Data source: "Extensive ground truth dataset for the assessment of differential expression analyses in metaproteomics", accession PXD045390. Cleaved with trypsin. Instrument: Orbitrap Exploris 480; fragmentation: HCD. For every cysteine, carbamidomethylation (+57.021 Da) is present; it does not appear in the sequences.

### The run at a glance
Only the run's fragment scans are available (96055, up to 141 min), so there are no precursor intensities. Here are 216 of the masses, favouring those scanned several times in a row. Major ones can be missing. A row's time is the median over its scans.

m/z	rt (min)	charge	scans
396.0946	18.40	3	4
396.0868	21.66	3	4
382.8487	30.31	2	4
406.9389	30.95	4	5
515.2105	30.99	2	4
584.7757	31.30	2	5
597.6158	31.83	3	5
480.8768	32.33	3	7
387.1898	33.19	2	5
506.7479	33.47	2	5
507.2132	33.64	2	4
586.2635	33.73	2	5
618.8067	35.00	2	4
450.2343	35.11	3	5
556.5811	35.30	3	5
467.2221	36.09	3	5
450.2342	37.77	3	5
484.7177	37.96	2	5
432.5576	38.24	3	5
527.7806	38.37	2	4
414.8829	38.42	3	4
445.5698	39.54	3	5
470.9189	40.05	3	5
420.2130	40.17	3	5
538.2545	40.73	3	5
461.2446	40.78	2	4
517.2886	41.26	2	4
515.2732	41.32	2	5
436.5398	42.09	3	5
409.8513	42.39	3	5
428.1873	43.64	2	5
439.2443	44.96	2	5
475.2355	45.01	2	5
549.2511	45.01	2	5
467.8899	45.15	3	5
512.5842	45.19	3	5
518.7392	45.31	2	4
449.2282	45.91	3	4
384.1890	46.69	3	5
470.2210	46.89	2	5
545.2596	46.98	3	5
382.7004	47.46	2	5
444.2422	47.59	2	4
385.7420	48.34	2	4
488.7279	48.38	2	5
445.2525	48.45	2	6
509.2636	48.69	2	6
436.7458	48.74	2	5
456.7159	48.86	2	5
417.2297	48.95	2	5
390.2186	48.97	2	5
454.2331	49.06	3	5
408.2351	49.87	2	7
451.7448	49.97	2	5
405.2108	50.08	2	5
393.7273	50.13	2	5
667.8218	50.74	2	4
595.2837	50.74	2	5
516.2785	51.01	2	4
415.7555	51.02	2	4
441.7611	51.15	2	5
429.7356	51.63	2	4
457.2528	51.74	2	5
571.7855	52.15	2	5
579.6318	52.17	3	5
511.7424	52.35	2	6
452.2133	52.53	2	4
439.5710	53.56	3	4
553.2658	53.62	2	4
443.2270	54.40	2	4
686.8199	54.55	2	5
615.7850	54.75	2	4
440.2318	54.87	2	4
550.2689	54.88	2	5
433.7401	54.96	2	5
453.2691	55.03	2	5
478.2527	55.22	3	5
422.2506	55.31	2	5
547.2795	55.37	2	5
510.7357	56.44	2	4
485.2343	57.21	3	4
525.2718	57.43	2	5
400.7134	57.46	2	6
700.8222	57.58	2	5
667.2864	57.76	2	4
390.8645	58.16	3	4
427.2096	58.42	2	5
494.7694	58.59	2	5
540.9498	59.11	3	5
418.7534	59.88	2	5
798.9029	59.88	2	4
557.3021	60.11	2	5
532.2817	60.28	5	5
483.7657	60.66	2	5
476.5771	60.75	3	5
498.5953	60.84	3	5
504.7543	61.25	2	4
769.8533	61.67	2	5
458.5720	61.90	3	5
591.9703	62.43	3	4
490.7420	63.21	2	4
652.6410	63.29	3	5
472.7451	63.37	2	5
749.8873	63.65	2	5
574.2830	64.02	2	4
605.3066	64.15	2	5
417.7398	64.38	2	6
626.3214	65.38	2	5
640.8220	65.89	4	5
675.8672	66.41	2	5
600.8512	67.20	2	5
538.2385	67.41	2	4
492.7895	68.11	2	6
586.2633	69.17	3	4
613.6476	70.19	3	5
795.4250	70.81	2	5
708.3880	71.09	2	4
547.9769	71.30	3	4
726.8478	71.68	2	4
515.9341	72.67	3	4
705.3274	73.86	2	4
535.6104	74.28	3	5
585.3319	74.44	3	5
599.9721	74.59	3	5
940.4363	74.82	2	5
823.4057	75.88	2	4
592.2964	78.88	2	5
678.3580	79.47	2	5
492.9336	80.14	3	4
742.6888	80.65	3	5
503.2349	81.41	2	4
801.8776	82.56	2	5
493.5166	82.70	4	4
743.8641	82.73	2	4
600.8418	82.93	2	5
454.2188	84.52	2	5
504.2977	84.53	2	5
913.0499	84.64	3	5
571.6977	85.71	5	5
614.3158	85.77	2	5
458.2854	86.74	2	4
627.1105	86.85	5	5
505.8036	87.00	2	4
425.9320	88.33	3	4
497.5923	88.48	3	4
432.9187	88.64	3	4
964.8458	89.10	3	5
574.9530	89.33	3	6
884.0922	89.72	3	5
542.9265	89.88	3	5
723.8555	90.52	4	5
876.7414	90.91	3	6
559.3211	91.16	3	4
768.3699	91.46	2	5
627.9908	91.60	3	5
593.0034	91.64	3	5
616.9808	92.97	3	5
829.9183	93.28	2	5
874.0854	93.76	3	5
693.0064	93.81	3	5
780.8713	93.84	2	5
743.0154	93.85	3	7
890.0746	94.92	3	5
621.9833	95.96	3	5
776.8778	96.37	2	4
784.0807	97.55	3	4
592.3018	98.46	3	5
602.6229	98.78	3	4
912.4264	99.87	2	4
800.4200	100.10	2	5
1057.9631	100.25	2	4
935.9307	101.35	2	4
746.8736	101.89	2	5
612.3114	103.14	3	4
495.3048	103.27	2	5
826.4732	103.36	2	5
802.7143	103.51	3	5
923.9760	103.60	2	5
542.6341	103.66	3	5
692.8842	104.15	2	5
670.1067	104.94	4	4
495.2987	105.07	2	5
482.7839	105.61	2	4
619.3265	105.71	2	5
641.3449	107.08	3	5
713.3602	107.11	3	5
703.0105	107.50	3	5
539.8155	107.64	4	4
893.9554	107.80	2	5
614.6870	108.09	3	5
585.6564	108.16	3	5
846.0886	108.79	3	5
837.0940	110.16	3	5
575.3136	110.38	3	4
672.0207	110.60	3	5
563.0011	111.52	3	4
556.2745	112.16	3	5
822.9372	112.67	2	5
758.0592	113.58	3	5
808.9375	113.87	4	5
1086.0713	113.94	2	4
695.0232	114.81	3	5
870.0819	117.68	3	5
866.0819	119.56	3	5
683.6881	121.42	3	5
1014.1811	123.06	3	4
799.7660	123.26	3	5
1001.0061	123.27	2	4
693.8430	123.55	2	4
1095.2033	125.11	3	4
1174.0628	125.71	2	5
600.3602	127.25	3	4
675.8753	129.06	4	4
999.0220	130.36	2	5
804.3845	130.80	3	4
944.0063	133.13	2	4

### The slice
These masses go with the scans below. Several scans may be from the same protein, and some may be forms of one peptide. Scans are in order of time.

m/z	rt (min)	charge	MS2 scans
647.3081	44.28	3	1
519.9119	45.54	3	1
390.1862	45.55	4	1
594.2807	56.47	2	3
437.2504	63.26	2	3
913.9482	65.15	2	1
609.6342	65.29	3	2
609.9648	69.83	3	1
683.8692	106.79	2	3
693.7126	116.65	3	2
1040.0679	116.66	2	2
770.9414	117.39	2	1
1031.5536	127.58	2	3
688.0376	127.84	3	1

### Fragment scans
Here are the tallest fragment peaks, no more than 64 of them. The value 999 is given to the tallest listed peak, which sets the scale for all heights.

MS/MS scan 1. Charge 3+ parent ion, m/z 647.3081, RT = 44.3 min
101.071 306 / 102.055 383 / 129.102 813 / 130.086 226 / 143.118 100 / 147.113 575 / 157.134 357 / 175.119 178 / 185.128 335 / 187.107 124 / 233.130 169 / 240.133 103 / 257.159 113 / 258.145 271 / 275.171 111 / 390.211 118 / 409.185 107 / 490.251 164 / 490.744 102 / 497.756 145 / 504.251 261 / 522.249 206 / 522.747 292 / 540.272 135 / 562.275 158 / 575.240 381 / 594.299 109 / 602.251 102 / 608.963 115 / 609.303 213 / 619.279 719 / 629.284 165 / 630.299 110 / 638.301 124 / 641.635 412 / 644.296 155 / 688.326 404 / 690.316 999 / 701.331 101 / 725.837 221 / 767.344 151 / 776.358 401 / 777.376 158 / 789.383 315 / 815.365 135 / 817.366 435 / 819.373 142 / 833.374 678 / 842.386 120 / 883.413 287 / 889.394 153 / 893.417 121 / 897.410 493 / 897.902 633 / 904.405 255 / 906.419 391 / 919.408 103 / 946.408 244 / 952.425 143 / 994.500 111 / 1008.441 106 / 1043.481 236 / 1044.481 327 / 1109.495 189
Annotated peaks: 147.11 = y1 +K; 275.17 = y2 +Q; 994.50 = y8; 497.76 = y8^2+; 562.28 = y9^2+ +E; 777.38 = y13^2+; 608.96 = y15^3+ +RD; 575.24 = b5; 688.33 = b6 +I; 817.37 = b7 +E; 409.19 = b7^2+; 946.41 = b8 +E; 644.30 = b11^2+ +ANR; 725.84 = b12^2+ +Y; 776.36 = b13^2+ +T; 833.37 = b14^2+ +N; 897.41 = b15^2+ +Q; 129.10 = y1-H2O; 130.09 = y1-NH3; 257.16 = y2-H2O; 258.15 = y2-NH3; 767.34 = b13-H2O^2+; 641.64 = parent-NH3^3+; 101.07 = immonium Q; 102.06 = immonium E; 609.30 = y15^3+ isotope
Best match: DRDSTIEEANRYTNQK (0.99)

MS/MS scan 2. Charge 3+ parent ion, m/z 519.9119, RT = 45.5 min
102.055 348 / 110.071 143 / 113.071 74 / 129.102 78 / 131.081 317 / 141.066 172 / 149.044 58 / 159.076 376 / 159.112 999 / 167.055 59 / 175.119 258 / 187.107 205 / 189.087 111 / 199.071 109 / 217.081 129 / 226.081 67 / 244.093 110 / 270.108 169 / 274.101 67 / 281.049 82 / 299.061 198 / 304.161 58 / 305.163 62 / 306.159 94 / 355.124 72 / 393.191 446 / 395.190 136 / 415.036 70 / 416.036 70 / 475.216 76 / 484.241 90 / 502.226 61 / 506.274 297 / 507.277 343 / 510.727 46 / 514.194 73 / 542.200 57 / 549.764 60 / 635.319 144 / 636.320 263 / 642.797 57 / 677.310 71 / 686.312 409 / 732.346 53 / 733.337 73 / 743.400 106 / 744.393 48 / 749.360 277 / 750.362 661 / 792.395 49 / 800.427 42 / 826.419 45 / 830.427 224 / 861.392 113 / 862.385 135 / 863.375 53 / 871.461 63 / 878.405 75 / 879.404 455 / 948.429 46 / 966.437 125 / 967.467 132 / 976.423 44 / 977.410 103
Annotated peaks: 175.12 = y1 +R; 743.40 = y6; 830.43 = y7 +S; 484.24 = y8^2+ +H; 549.76 = y9^2+ +M; 642.80 = y11^2+ +GE; 686.31 = y12^2+ +S; 187.11 = b2 +SV; 677.31 = y12-H2O^2+; 159.11 = a2; 274.10 = internal SGE; 102.06 = immonium E; 110.07 = immonium H
Best match: SVSGEMHSGFHNLR (0.99)
Probable co-eluting peptide: ASENELSMR [z=2] - 159.08 = b2; 306.16 = y2; 393.19 = y3; 506.27 = y4; 635.32 = y5; 749.36 = y6; 878.41 = y7

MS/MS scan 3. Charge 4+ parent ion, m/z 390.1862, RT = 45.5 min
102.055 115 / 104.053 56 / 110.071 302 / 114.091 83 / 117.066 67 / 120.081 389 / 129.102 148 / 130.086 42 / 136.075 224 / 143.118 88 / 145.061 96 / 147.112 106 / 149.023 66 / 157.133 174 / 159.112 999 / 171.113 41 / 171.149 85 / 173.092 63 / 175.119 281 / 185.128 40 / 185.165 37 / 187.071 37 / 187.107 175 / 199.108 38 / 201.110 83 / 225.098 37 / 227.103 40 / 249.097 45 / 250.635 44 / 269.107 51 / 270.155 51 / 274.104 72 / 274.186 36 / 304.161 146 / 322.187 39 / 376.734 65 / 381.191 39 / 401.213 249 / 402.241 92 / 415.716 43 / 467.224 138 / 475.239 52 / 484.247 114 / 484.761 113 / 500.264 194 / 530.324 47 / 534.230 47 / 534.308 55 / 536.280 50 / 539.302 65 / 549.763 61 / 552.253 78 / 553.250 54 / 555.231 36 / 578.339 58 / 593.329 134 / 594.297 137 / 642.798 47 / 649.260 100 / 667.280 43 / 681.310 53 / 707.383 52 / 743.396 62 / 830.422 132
The same neutral mass as scan 2, at another charge and at about the same time. Shared peaks include that scan's b2, y1, y6, y7, y8^2+, y9^2+ and y11^2+.
Annotated peaks: 175.12 = y1 +R; 402.24 = y3 +NL; 539.30 = y4 +H; 270.16 = y4^2+; 743.40 = y6 +GF; 830.42 = y7 +S; 415.72 = y7^2+; 484.25 = y8^2+ +H; 549.76 = y9^2+ +M; 642.80 = y11^2+ +GE; 187.11 = b2 +SV; 475.24 = y8-H2O^2+; 159.11 = a2; 117.07 = internal SG-CO; 145.06 = internal SG; 187.07 = internal GE; 225.10 = internal HS; 269.11 = internal MH; 274.10 = internal SGE; 102.06 = immonium E; 104.05 = immonium M; 110.07 = immonium H; 120.08 = immonium F
Best match: SVSGEMHSGFHNLR (0.99)

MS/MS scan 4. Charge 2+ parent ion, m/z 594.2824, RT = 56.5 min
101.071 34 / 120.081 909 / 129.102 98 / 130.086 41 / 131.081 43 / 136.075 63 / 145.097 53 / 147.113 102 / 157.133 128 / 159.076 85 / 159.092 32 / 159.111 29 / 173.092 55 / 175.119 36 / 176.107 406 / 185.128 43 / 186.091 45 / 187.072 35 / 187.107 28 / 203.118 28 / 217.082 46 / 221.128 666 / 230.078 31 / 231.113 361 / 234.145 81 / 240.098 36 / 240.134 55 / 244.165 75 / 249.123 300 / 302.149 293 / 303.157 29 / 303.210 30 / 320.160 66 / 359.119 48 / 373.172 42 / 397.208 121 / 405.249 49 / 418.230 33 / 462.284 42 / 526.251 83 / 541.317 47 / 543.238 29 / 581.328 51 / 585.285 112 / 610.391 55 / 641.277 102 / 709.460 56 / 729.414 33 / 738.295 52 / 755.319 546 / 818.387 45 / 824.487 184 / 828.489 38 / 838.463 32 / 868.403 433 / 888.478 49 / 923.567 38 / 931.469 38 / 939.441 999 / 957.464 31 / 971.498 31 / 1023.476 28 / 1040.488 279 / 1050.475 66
Annotated peaks: 147.11 = y1 +K; 234.15 = y2 +S; 397.21 = y3 +Y; 526.25 = y4 +E; 641.28 = y5 +D; 755.32 = y6 +N; 868.40 = y7 +I; 939.44 = y8 +A; 1040.49 = y9 +T; 249.12 = b2 +FT; 320.16 = b3 +A; 129.10 = y1-H2O; 130.09 = y1-NH3; 738.30 = y6-NH3; 231.11 = b2-H2O; 302.15 = b3-H2O; 221.13 = a2; 145.10 = internal TA-CO; 157.13 = internal AI-CO; 173.09 = internal TA; 185.13 = internal AI; 230.08 = internal ND; 359.12 = internal NDE; 120.08 = immonium F; 136.08 = immonium Y
Best match: FTAINDEYSK (0.99)

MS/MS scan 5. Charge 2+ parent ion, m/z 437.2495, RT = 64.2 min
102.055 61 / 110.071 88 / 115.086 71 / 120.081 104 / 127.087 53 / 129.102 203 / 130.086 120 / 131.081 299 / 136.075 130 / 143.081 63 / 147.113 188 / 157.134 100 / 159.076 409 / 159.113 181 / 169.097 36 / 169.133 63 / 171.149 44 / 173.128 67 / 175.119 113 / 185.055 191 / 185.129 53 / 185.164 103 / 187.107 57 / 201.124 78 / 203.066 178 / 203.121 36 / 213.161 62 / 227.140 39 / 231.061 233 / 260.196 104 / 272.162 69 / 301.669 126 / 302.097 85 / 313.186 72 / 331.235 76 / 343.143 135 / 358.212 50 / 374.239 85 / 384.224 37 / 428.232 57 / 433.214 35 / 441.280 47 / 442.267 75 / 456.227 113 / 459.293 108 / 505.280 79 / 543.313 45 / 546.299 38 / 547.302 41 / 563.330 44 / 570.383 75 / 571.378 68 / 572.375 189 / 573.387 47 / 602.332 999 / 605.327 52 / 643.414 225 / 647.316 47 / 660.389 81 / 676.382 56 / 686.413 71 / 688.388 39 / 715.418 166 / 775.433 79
Annotated peaks: 147.11 = y1 +K; 260.20 = y2 +L; 374.24 = y3 +N; 505.28 = y4 +M; 602.33 = y5 +P; 301.67 = y5^2+; 715.42 = y6 +L; 358.21 = y6^2+; 159.08 = b2 +SA; 272.16 = b3 +L; 129.10 = y1-H2O; 130.09 = y1-NH3; 131.08 = a2; 343.14 = internal PMN; 456.23 = internal LPMN
Best match: SALPMNLK (0.90)

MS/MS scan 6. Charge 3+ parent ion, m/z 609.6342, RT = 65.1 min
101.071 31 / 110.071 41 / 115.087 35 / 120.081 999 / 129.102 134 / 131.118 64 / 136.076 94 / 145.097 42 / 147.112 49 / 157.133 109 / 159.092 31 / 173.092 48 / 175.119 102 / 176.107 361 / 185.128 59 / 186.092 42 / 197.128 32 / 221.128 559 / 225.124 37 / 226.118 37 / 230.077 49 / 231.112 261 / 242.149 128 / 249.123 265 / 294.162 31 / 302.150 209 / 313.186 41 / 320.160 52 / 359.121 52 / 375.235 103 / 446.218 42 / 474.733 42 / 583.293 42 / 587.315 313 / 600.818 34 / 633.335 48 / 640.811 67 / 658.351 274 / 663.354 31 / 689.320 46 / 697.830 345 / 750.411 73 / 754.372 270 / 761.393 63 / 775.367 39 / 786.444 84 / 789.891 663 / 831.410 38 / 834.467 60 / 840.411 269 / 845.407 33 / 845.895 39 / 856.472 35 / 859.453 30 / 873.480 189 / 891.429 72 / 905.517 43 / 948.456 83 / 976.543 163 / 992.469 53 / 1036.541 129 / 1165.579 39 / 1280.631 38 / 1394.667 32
Against scan 4, this peptide measures about 639.33 Da heavier. Shared peaks include scan 4's b2 and b3. Shifted by that mass: that scan's y1 to 786.44 (y7 here), y2 to 873.48 (y8 here), y3 to 1036.54 (y9 here), y4 to 1165.58 (y10 here).
Annotated peaks: 175.12 = y1 +R; 375.24 = y3 +VT; 587.32 = y5 +PD; 294.16 = y5^2+; 658.35 = y6 +A; 786.44 = y7 +K; 873.48 = y8 +S; 1036.54 = y9 +Y; 1165.58 = y10 +E; 583.29 = y10^2+; 640.81 = y11^2+ +D; 697.83 = y12^2+ +N; 754.37 = y13^2+ +I; 789.89 = y14^2+ +A; 840.41 = y15^2+ +T; 249.12 = b2 +FT; 320.16 = b3 +A; 689.32 = y12-NH3^2+; 831.41 = y15-H2O^2+; 231.11 = b2-H2O; 302.15 = b3-H2O; 221.13 = a2; 145.10 = internal TA-CO; 157.13 = internal AI-CO; 173.09 = internal TA; 185.13 = internal AI; 230.08 = internal ND; 359.12 = internal NDE; 120.08 = immonium F; 136.08 = immonium Y
Best match: FTAINDEYSKAPDVTR (0.99)

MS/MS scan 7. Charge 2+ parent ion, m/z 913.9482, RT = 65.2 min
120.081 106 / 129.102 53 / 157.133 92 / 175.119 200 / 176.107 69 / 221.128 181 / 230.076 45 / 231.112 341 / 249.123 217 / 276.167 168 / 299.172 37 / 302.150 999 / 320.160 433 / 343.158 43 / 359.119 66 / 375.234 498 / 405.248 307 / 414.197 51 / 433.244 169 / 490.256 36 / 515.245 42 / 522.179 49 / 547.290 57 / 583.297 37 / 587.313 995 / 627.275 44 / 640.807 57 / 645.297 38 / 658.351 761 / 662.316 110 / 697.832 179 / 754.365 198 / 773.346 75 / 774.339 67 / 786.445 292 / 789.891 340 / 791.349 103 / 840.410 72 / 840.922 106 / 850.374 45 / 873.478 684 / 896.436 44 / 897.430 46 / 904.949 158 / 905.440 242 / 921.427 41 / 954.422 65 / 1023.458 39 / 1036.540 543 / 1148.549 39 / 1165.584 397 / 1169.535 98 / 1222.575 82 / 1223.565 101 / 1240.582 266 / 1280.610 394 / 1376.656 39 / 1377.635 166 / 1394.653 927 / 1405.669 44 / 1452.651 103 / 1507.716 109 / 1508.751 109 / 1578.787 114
The same neutral mass as scan 6, at another charge and at about the same time. Shared peaks include that scan's y9, y10, y10^2+, y11^2+, y12^2+, y13^2+, y14^2+ and y15^2+.
Annotated peaks: 175.12 = y1 +R; 276.17 = y2 +T; 375.23 = y3 +V; 490.26 = y4 +D; 587.31 = y5 +P; 658.35 = y6 +A; 786.45 = y7 +K; 873.48 = y8 +S; 1036.54 = y9 +Y; 1165.58 = y10 +E; 583.30 = y10^2+; 1280.61 = y11 +D; 640.81 = y11^2+; 1394.65 = y12 +N; 697.83 = y12^2+; 754.37 = y13^2+ +I; 1578.79 = y14 +A; 789.89 = y14^2+; 840.41 = y15^2+ +T; 249.12 = b2 +FT; 320.16 = b3 +A; 433.24 = b4 +I; 547.29 = b5 +N; 662.32 = b6 +D; 791.35 = b7 +E; 954.42 = b8 +Y; 1169.54 = b10 +SK; 1240.58 = b11 +A; 1452.65 = b13 +PD; 1148.55 = y10-NH3; 1376.66 = y12-H2O; 1377.64 = y12-NH3; 231.11 = b2-H2O; 302.15 = b3-H2O; 773.35 = b7-H2O; 1222.58 = b11-H2O; 1223.57 = b11-NH3; 221.13 = a2; 405.25 = a4; 904.95 = parent-H2O^2+; 905.44 = parent-NH3^2+; 230.08 = internal ND; 299.17 = internal AIN; 343.16 = internal IND; 359.12 = internal NDE; 414.20 = internal AIND; 522.18 = internal NDEY; 120.08 = immonium F
Best match: FTAINDEYSKAPDVTR (0.99)

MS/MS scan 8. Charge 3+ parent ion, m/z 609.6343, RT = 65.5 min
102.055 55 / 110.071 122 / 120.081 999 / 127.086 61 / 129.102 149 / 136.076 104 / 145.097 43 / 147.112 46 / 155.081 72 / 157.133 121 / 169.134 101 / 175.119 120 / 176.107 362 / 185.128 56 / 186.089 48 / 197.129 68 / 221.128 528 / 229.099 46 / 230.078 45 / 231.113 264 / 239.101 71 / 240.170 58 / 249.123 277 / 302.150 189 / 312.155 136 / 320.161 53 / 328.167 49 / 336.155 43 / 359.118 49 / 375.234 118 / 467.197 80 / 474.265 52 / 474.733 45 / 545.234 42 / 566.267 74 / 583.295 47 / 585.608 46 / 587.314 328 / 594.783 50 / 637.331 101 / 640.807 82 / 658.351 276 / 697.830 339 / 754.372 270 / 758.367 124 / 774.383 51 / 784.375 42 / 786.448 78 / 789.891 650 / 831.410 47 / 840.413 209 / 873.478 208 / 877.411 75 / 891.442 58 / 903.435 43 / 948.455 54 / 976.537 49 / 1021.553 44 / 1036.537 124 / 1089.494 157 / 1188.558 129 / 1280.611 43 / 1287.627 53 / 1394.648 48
The same precursor as scan 6 and at about the same time. The peaks in common include scan 6's y8, y9, y10^2+, y11^2+, y12^2+, y13^2+, y14^2+ and y15^2+.
Annotated peaks: 175.12 = y1 +R; 375.23 = y3 +VT; 587.31 = y5 +PD; 658.35 = y6 +A; 786.45 = y7 +K; 873.48 = y8 +S; 1036.54 = y9 +Y; 583.30 = y10^2+ +E; 1280.61 = y11 +D; 640.81 = y11^2+; 1394.65 = y12 +N; 697.83 = y12^2+; 754.37 = y13^2+ +I; 789.89 = y14^2+ +A; 840.41 = y15^2+ +T; 249.12 = b2 +FT; 320.16 = b3 +A; 831.41 = y15-H2O^2+; 231.11 = b2-H2O; 302.15 = b3-H2O; 221.13 = a2; 157.13 = internal AI-CO; 185.13 = internal AI; 230.08 = internal ND; 312.16 = internal PDV; 359.12 = internal NDE; 102.06 = immonium E; 120.08 = immonium F; 136.08 = immonium Y
Best match: FTAINDEYSKAPDVTR (0.99)

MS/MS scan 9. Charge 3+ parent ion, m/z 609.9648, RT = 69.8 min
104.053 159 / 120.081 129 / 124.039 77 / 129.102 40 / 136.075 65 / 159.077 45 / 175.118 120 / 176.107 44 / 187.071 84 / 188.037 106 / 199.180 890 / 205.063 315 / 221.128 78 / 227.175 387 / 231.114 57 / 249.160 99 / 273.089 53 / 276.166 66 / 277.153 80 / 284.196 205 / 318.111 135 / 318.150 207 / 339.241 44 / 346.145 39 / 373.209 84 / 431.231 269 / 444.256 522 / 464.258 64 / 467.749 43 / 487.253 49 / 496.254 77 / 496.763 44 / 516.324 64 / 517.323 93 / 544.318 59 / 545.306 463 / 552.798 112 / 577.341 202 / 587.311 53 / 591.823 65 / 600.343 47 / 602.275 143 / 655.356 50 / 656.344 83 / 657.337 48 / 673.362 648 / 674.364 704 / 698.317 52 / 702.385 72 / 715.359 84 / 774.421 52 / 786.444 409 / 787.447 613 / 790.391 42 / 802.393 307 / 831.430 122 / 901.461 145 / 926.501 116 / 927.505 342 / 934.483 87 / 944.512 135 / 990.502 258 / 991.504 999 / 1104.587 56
Compared with scan 7, this peptide measures about 0.99 Da heavier. Shared peaks include scan 7's y1, y2, y5 and y7. Shifted by that mass, divided by the ion's charge: scan 7's y12^2+ to 698.32.
Annotated peaks: 175.12 = y1 +R; 276.17 = y2 +T; 587.31 = y5 +PDV; 786.44 = y7 +KA; 698.32 = y12^2+; 231.11 = b2-H2O; 221.13 = a2; 120.08 = immonium F; 136.08 = immonium Y
Best match: FTAIN(+0.98)DEYSKAPDVTR (0.70)

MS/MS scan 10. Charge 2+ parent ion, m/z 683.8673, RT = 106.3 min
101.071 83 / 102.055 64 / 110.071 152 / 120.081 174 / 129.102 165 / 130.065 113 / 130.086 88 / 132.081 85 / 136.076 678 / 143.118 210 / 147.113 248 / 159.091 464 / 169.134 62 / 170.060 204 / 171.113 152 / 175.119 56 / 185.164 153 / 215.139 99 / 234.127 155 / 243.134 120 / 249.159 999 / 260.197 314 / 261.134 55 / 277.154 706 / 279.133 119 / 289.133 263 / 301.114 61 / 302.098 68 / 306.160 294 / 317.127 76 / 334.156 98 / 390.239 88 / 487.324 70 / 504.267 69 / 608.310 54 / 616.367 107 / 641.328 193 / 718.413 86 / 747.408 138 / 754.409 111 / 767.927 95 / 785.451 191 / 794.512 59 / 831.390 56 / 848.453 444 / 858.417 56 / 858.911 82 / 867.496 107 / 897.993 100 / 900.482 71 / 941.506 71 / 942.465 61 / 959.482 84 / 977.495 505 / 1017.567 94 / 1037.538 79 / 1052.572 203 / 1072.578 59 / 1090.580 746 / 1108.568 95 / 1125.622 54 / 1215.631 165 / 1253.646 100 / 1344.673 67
Annotated peaks: 147.11 = y1 +K; 260.20 = y2 +L; 487.32 = y4 +QV; 616.37 = y5 +E; 747.41 = y6 +M; 848.45 = y7 +T; 977.50 = y8 +E; 1090.58 = y9 +L; 1253.65 = y10 +Y; 277.15 = b2 +LY; 390.24 = b3 +L; 129.10 = y1-H2O; 130.09 = y1-NH3; 959.48 = y8-H2O; 1072.58 = y9-H2O; 249.16 = a2; 215.14 = internal LE-CO; 243.13 = internal LE; 101.07 = immonium Q; 102.06 = immonium E; 136.08 = immonium Y
Best match: LYLETMEQVLK (0.99)
Probable co-eluting peptide: WFADNAEYGQLLHEDLK [z=3] - 334.16 = b2; 504.27 = y4; 641.33 = y5; 754.41 = y6; 867.50 = y7; 1052.57 = y9; 1215.63 = y10; 1344.67 = y11

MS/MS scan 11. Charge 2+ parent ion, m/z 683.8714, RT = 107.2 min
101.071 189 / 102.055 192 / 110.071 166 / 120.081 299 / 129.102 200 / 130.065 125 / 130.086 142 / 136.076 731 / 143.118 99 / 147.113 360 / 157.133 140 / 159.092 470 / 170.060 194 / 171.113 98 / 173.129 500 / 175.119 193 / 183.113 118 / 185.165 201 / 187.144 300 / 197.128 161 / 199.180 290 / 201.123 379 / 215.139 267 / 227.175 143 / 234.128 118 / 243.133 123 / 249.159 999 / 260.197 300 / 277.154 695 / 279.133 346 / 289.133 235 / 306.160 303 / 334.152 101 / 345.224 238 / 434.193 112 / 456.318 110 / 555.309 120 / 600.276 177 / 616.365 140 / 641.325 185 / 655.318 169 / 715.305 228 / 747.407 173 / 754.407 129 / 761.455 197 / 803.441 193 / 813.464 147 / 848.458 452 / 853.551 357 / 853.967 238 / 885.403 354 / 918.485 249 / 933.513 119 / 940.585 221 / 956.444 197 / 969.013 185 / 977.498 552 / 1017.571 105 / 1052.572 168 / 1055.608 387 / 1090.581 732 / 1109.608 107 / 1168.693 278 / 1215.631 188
Same precursor as scan 10. Shared peaks include scan 10's b2, y1, y2, y5, y6, y7, y8 and y9.
Annotated peaks: 147.11 = y1 +K; 260.20 = y2 +L; 616.37 = y5 +EQV; 747.41 = y6 +M; 848.46 = y7 +T; 977.50 = y8 +E; 1090.58 = y9 +L; 277.15 = b2 +LY; 129.10 = y1-H2O; 130.09 = y1-NH3; 249.16 = a2; 101.07 = immonium Q; 102.06 = immonium E; 136.08 = immonium Y
Best match: LYLETMEQVLK (0.99)
Probable co-eluting peptide: WFADNAEYGQLLHEDLK [z=3] - 641.33 = y5; 754.41 = y6; 1052.57 = y9; 1215.63 = y10

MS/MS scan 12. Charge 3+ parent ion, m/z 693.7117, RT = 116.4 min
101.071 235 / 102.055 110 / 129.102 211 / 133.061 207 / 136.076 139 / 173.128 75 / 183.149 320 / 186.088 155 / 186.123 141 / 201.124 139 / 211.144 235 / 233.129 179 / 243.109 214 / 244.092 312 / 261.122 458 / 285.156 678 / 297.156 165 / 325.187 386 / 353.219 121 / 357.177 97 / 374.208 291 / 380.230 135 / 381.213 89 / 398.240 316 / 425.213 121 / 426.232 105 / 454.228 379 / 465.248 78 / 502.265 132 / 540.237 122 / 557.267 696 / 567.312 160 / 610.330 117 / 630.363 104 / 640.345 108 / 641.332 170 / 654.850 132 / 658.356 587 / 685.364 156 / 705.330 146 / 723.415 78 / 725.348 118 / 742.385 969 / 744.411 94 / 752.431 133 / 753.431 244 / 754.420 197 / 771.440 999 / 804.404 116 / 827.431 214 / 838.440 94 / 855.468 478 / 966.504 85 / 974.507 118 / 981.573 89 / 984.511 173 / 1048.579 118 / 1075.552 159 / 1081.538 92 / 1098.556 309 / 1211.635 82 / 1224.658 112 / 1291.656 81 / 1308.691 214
Annotated peaks: 133.06 = y2 +GG; 261.12 = y3 +Q; 557.27 = y6 +PAQ; 685.36 = y7 +K; 742.39 = y8 +G; 855.47 = y9 +L; 984.51 = y10 +E; 1098.56 = y11 +N; 1211.64 = y12 +L; 1308.69 = y13 +P; 654.85 = y13^2+; 186.09 = b2 +QG; 285.16 = b3 +V; 398.24 = b4 +L; 658.36 = b6 +PY; 771.44 = b7 +L; 981.57 = b9 +PL; 1224.66 = b11 +NE; 243.11 = y3-H2O; 244.09 = y3-NH3; 540.24 = y6-NH3; 838.44 = y9-NH3; 966.50 = y10-H2O; 1291.66 = y13-NH3; 380.23 = b4-H2O; 381.21 = b4-NH3; 640.35 = b6-H2O; 641.33 = b6-NH3; 753.43 = b7-H2O; 754.42 = b7-NH3; 101.07 = a1; 630.36 = a6; 183.15 = internal LP-CO; 186.12 = internal GK; 211.14 = internal LP; 297.16 = internal PAQ; 325.19 = internal PLN; 357.18 = internal LNE; 374.21 = internal LPY; 425.21 = internal PAQQ; 454.23 = internal PLNE; 567.31 = internal PLNEL; 102.06 = immonium E; 136.08 = immonium Y
Best match: QGVLPYLPLNELGKPAQQGG (0.99)

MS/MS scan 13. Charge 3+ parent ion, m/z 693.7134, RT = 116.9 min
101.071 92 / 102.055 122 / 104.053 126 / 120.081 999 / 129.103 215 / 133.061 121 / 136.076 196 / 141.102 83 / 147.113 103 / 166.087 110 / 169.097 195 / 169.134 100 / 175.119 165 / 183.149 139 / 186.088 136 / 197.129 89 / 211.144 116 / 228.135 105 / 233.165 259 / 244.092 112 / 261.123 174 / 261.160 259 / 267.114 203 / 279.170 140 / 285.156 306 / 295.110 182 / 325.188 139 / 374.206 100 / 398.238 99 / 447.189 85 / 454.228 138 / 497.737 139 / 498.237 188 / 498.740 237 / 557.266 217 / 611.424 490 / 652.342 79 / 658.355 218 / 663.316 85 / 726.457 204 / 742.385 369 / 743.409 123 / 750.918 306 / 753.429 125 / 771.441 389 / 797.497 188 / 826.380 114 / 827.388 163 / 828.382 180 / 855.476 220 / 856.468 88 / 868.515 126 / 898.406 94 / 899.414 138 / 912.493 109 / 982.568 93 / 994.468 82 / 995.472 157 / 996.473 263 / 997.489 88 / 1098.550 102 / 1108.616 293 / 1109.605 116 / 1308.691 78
Same precursor as scan 12 and at about the same time. Recurring here: scan 12's b7, y2, y3, y6, y8, y9, y11 and y13.
Annotated peaks: 133.06 = y2 +GG; 261.12 = y3 +Q; 557.27 = y6 +PAQ; 742.39 = y8 +GK; 855.48 = y9 +L; 1098.55 = y11 +NE; 1308.69 = y13 +PL; 186.09 = b2 +QG; 285.16 = b3 +V; 398.24 = b4 +L; 658.36 = b6 +PY; 771.44 = b7 +L; 244.09 = y3-NH3; 753.43 = b7-H2O; 101.07 = a1; 325.19 = internal PLN; 374.21 = internal LPY; 454.23 = internal PLNE; 102.06 = immonium E; 136.08 = immonium Y
Best match: QGVLPYLPLNELGKPAQQGG (0.98)

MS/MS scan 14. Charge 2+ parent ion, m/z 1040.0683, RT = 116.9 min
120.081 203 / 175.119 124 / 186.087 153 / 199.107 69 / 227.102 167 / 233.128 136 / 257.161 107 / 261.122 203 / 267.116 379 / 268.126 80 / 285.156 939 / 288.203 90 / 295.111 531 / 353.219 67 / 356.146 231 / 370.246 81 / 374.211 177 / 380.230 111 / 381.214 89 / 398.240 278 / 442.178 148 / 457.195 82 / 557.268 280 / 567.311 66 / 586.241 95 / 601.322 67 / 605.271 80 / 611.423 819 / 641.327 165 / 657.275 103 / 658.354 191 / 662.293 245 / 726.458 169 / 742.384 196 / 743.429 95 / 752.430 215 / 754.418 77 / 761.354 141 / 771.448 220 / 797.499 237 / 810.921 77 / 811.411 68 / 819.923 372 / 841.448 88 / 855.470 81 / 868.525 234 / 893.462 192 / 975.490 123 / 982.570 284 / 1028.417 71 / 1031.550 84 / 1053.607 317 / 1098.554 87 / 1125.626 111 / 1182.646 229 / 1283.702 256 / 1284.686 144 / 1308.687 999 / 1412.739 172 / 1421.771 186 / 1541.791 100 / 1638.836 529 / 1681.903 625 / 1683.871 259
The same neutral mass as scan 13, at another charge and at about the same time. The peaks in common include that scan's b6, b7, y3, y6, y8, y9, y11 and y13.
Annotated peaks: 261.12 = y3 +QGG; 557.27 = y6 +PAQ; 742.38 = y8 +GK; 855.47 = y9 +L; 1098.55 = y11 +NE; 1308.69 = y13 +PL; 1421.77 = y14 +L; 1681.90 = y16 +PY; 841.45 = y16^2+; 186.09 = b2 +QG; 285.16 = b3 +V; 398.24 = b4 +L; 658.35 = b6 +PY; 771.45 = b7 +L; 268.13 = b3-NH3; 380.23 = b4-H2O; 381.21 = b4-NH3; 641.33 = b6-NH3; 754.42 = b7-NH3; 257.16 = a3; 370.25 = a4; 1031.55 = parent-NH3^2+; 567.31 = internal PLNEL
Best match: QGVLPYLPLNELGKPAQQGG (0.99)

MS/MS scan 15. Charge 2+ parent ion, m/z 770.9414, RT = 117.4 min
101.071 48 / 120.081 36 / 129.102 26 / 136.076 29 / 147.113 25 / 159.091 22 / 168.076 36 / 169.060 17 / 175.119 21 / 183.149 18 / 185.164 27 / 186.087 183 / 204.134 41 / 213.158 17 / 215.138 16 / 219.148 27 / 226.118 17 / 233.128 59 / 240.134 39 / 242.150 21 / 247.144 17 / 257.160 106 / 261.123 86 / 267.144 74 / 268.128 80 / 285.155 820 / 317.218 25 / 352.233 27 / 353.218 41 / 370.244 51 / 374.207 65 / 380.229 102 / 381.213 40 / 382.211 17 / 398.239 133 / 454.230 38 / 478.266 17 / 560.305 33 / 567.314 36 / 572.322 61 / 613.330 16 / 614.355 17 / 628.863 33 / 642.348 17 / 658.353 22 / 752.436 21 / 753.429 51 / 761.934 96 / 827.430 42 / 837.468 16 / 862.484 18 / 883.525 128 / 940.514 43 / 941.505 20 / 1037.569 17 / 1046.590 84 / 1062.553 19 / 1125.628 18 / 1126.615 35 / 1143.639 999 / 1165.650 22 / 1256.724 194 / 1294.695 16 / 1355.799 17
Relative to scan 12, the neutral mass is about 538.25 Da lighter. The peaks in common include scan 12's b2, b3, b4 and b6. Shifted by that mass: scan 12's y7 to 147.11 (y1 here), y8 to 204.13 (y2 here), y9 to 317.22 (y3 here), y11 to 560.31 (y5 here).
Annotated peaks: 147.11 = y1 +K; 204.13 = y2 +G; 317.22 = y3 +L; 560.31 = y5 +NE; 883.53 = y8 +LPL; 1046.59 = y9 +Y; 1143.64 = y10 +P; 572.32 = y10^2+; 1256.72 = y11 +L; 628.86 = y11^2+; 1355.80 = y12 +V; 186.09 = b2 +QG; 285.16 = b3 +V; 398.24 = b4 +L; 658.35 = b6 +PY; 129.10 = y1-H2O; 752.44 = y7-H2O; 1125.63 = y10-H2O; 1126.62 = y10-NH3; 168.08 = b2-H2O; 169.06 = b2-NH3; 267.14 = b3-H2O; 268.13 = b3-NH3; 380.23 = b4-H2O; 381.21 = b4-NH3; 478.27 = b5-NH3; 753.43 = b7-H2O; 101.07 = a1; 257.16 = a3; 370.24 = a4; 761.93 = parent-H2O^2+; 185.16 = internal VL-CO; 213.16 = internal VL; 233.13 = internal PY-CO; 261.12 = internal PY; 374.21 = internal LPY; 454.23 = internal PLNE; 567.31 = internal PLNEL; 136.08 = immonium Y
Best match: QGVLPYLPLNELGK (0.99)

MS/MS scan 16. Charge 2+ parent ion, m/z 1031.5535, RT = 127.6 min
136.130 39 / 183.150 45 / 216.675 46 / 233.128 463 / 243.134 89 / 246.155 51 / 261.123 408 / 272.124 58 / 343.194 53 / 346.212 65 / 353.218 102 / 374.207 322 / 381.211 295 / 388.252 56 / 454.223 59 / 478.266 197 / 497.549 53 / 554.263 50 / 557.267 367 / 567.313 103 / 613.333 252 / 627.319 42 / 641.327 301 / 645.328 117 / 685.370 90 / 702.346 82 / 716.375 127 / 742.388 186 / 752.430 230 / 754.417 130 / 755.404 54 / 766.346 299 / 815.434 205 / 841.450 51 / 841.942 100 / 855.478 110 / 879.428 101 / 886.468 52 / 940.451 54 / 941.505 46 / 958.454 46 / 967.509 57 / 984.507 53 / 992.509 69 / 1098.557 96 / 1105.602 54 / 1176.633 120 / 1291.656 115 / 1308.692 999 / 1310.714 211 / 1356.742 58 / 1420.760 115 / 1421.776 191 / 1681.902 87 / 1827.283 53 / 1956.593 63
Relative to scan 12, the neutral mass is about 17.02 Da lighter. Recurring here: scan 12's y3, y6, y7, y8, y9, y10, y11 and y13. Shifted by that mass: that scan's b4 to 381.21, b6 to 641.33, b7 to 754.42.
Annotated peaks: 261.12 = y3 +QGG; 557.27 = y6 +PAQ; 685.37 = y7 +K; 742.39 = y8 +G; 855.48 = y9 +L; 984.51 = y10 +E; 1098.56 = y11 +N; 1308.69 = y13 +PL; 1421.78 = y14 +L; 1681.90 = y16 +PY; 841.45 = y16^2+; 381.21 = b4; 478.27 = b5 +P; 641.33 = b6 +Y; 754.42 = b7 +L; 1291.66 = y13-NH3; 967.51 = y19-NH3^2+; 353.22 = a4; 613.33 = a6; 243.13 = internal EL; 374.21 = internal LPY; 567.31 = internal PLNEL
Best match: (-17.03)-QGVLPYLPLNELGKPAQQGG (0.99)

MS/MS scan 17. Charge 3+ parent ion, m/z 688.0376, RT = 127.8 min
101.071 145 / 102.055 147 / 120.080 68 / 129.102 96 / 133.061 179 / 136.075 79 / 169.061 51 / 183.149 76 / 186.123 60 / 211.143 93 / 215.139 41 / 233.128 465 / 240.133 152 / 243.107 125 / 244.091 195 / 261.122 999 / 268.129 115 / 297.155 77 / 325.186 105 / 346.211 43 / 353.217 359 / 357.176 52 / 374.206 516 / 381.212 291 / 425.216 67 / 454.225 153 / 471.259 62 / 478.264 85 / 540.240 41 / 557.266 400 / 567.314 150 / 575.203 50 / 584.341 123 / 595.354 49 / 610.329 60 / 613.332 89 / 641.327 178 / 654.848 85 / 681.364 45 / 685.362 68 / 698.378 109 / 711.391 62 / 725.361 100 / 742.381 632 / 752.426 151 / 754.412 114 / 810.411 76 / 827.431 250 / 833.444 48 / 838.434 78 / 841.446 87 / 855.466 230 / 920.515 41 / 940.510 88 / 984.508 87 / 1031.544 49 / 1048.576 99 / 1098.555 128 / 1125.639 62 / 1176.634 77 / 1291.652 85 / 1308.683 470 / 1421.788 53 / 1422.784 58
Same neutral mass as scan 16, in a different charge state and at about the same time. The peaks in common include that scan's y6, y7, y8, y9, y10, y11, y13 and y16^2+.
Annotated peaks: 133.06 = y2 +GG; 261.12 = y3 +Q; 557.27 = y6 +PAQ; 685.36 = y7 +K; 742.38 = y8 +G; 855.47 = y9 +L; 984.51 = y10 +E; 1098.56 = y11 +N; 1308.68 = y13 +PL; 654.85 = y13^2+; 711.39 = y14^2+ +L; 841.45 = y16^2+ +PY; 169.06 = b2 +(-17.03)-QG; 268.13 = b3 +V; 381.21 = b4 +L; 478.26 = b5 +P; 641.33 = b6 +Y; 754.41 = b7 +L; 243.11 = y3-H2O; 244.09 = y3-NH3; 540.24 = y6-NH3; 725.36 = y8-NH3; 838.43 = y9-NH3; 1291.65 = y13-NH3; 833.44 = b8-H2O; 240.13 = a3; 353.22 = a4; 613.33 = a6; 1031.54 = parent^2+; 183.15 = internal LP-CO; 186.12 = internal GK; 211.14 = internal LP; 297.16 = internal PAQ; 325.19 = internal PLN; 357.18 = internal LNE; 374.21 = internal LPY; 425.22 = internal PAQQ; 454.23 = internal PLNE; 471.26 = internal PYLP; 567.31 = internal PLNEL; 584.34 = internal PYLPL; 101.07 = immonium Q; 102.06 = immonium E; 136.08 = immonium Y
Best match: (-17.03)-QGVLPYLPLNELGKPAQQGG (0.99)

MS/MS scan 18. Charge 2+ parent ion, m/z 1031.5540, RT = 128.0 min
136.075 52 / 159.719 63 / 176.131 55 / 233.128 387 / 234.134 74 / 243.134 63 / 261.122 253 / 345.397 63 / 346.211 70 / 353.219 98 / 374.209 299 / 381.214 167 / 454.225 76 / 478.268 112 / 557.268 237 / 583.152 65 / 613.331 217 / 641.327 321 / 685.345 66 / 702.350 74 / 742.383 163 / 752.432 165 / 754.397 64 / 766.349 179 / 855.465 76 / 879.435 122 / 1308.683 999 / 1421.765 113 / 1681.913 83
Same precursor as scan 16 and at about the same time. Recurring here: scan 16's b6, y3, y6, y8, y9, y13, y14 and y16.
Annotated peaks: 261.12 = y3 +QGG; 557.27 = y6 +PAQ; 742.38 = y8 +GK; 855.47 = y9 +L; 1308.68 = y13; 1421.77 = y14 +L; 1681.91 = y16 +PY; 381.21 = b4; 478.27 = b5 +P; 641.33 = b6 +Y; 353.22 = a4; 613.33 = a6; 243.13 = internal EL; 374.21 = internal LPY; 136.08 = immonium Y
Best match: (-17.03)-QGVLPYLPLNELGKPAQQGG (0.90)

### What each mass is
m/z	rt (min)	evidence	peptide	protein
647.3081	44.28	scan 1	DRDSTIEEANRYTNQK	hflK
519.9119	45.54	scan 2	SVSGEMHSGFHNLR	Glutathione-S-transferase protein (Q1M5S5)
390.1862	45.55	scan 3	SVSGEMHSGFHNLR	Glutathione-S-transferase protein (Q1M5S5)
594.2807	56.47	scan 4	FTAINDEYSK	hflK
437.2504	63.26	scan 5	SALPMNLK	Glutathione-S-transferase protein (Q1M5S5)
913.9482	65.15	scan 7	FTAINDEYSKAPDVTR	hflK
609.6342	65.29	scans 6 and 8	FTAINDEYSKAPDVTR	hflK
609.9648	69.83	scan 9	FTAIN(+0.98)DEYSKAPDVTR (uncertain)	hflK, if the peptide is right
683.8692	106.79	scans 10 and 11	LYLETMEQVLK	hflK
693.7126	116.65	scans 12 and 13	QGVLPYLPLNELGKPAQQGG	hflK
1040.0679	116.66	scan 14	QGVLPYLPLNELGKPAQQGG	hflK
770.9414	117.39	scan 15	QGVLPYLPLNELGK	hflK
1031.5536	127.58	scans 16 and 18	(-17.03)-QGVLPYLPLNELGKPAQQGG	hflK
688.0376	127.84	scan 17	(-17.03)-QGVLPYLPLNELGKPAQQGG	hflK

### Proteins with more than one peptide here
- Scans 1, 4, 6, 7, 8, 10, 11, 12, 13, 14, 15, 16, 17 and 18: 6 peptides of Protein HflK (hflK, Q1ME84, Rhizobium johnstonii). These scans cover residues 254-269, 302-317, 320-330 and 341-360 of its 360 residues. Scan 9 may belong here too.
- Scans 2, 3 and 5: 2 peptides of Glutathione-S-transferase protein (pRL110461, Q1M5S5, Rhizobium johnstonii). These scans cover residues 97-118 of its 217 residues.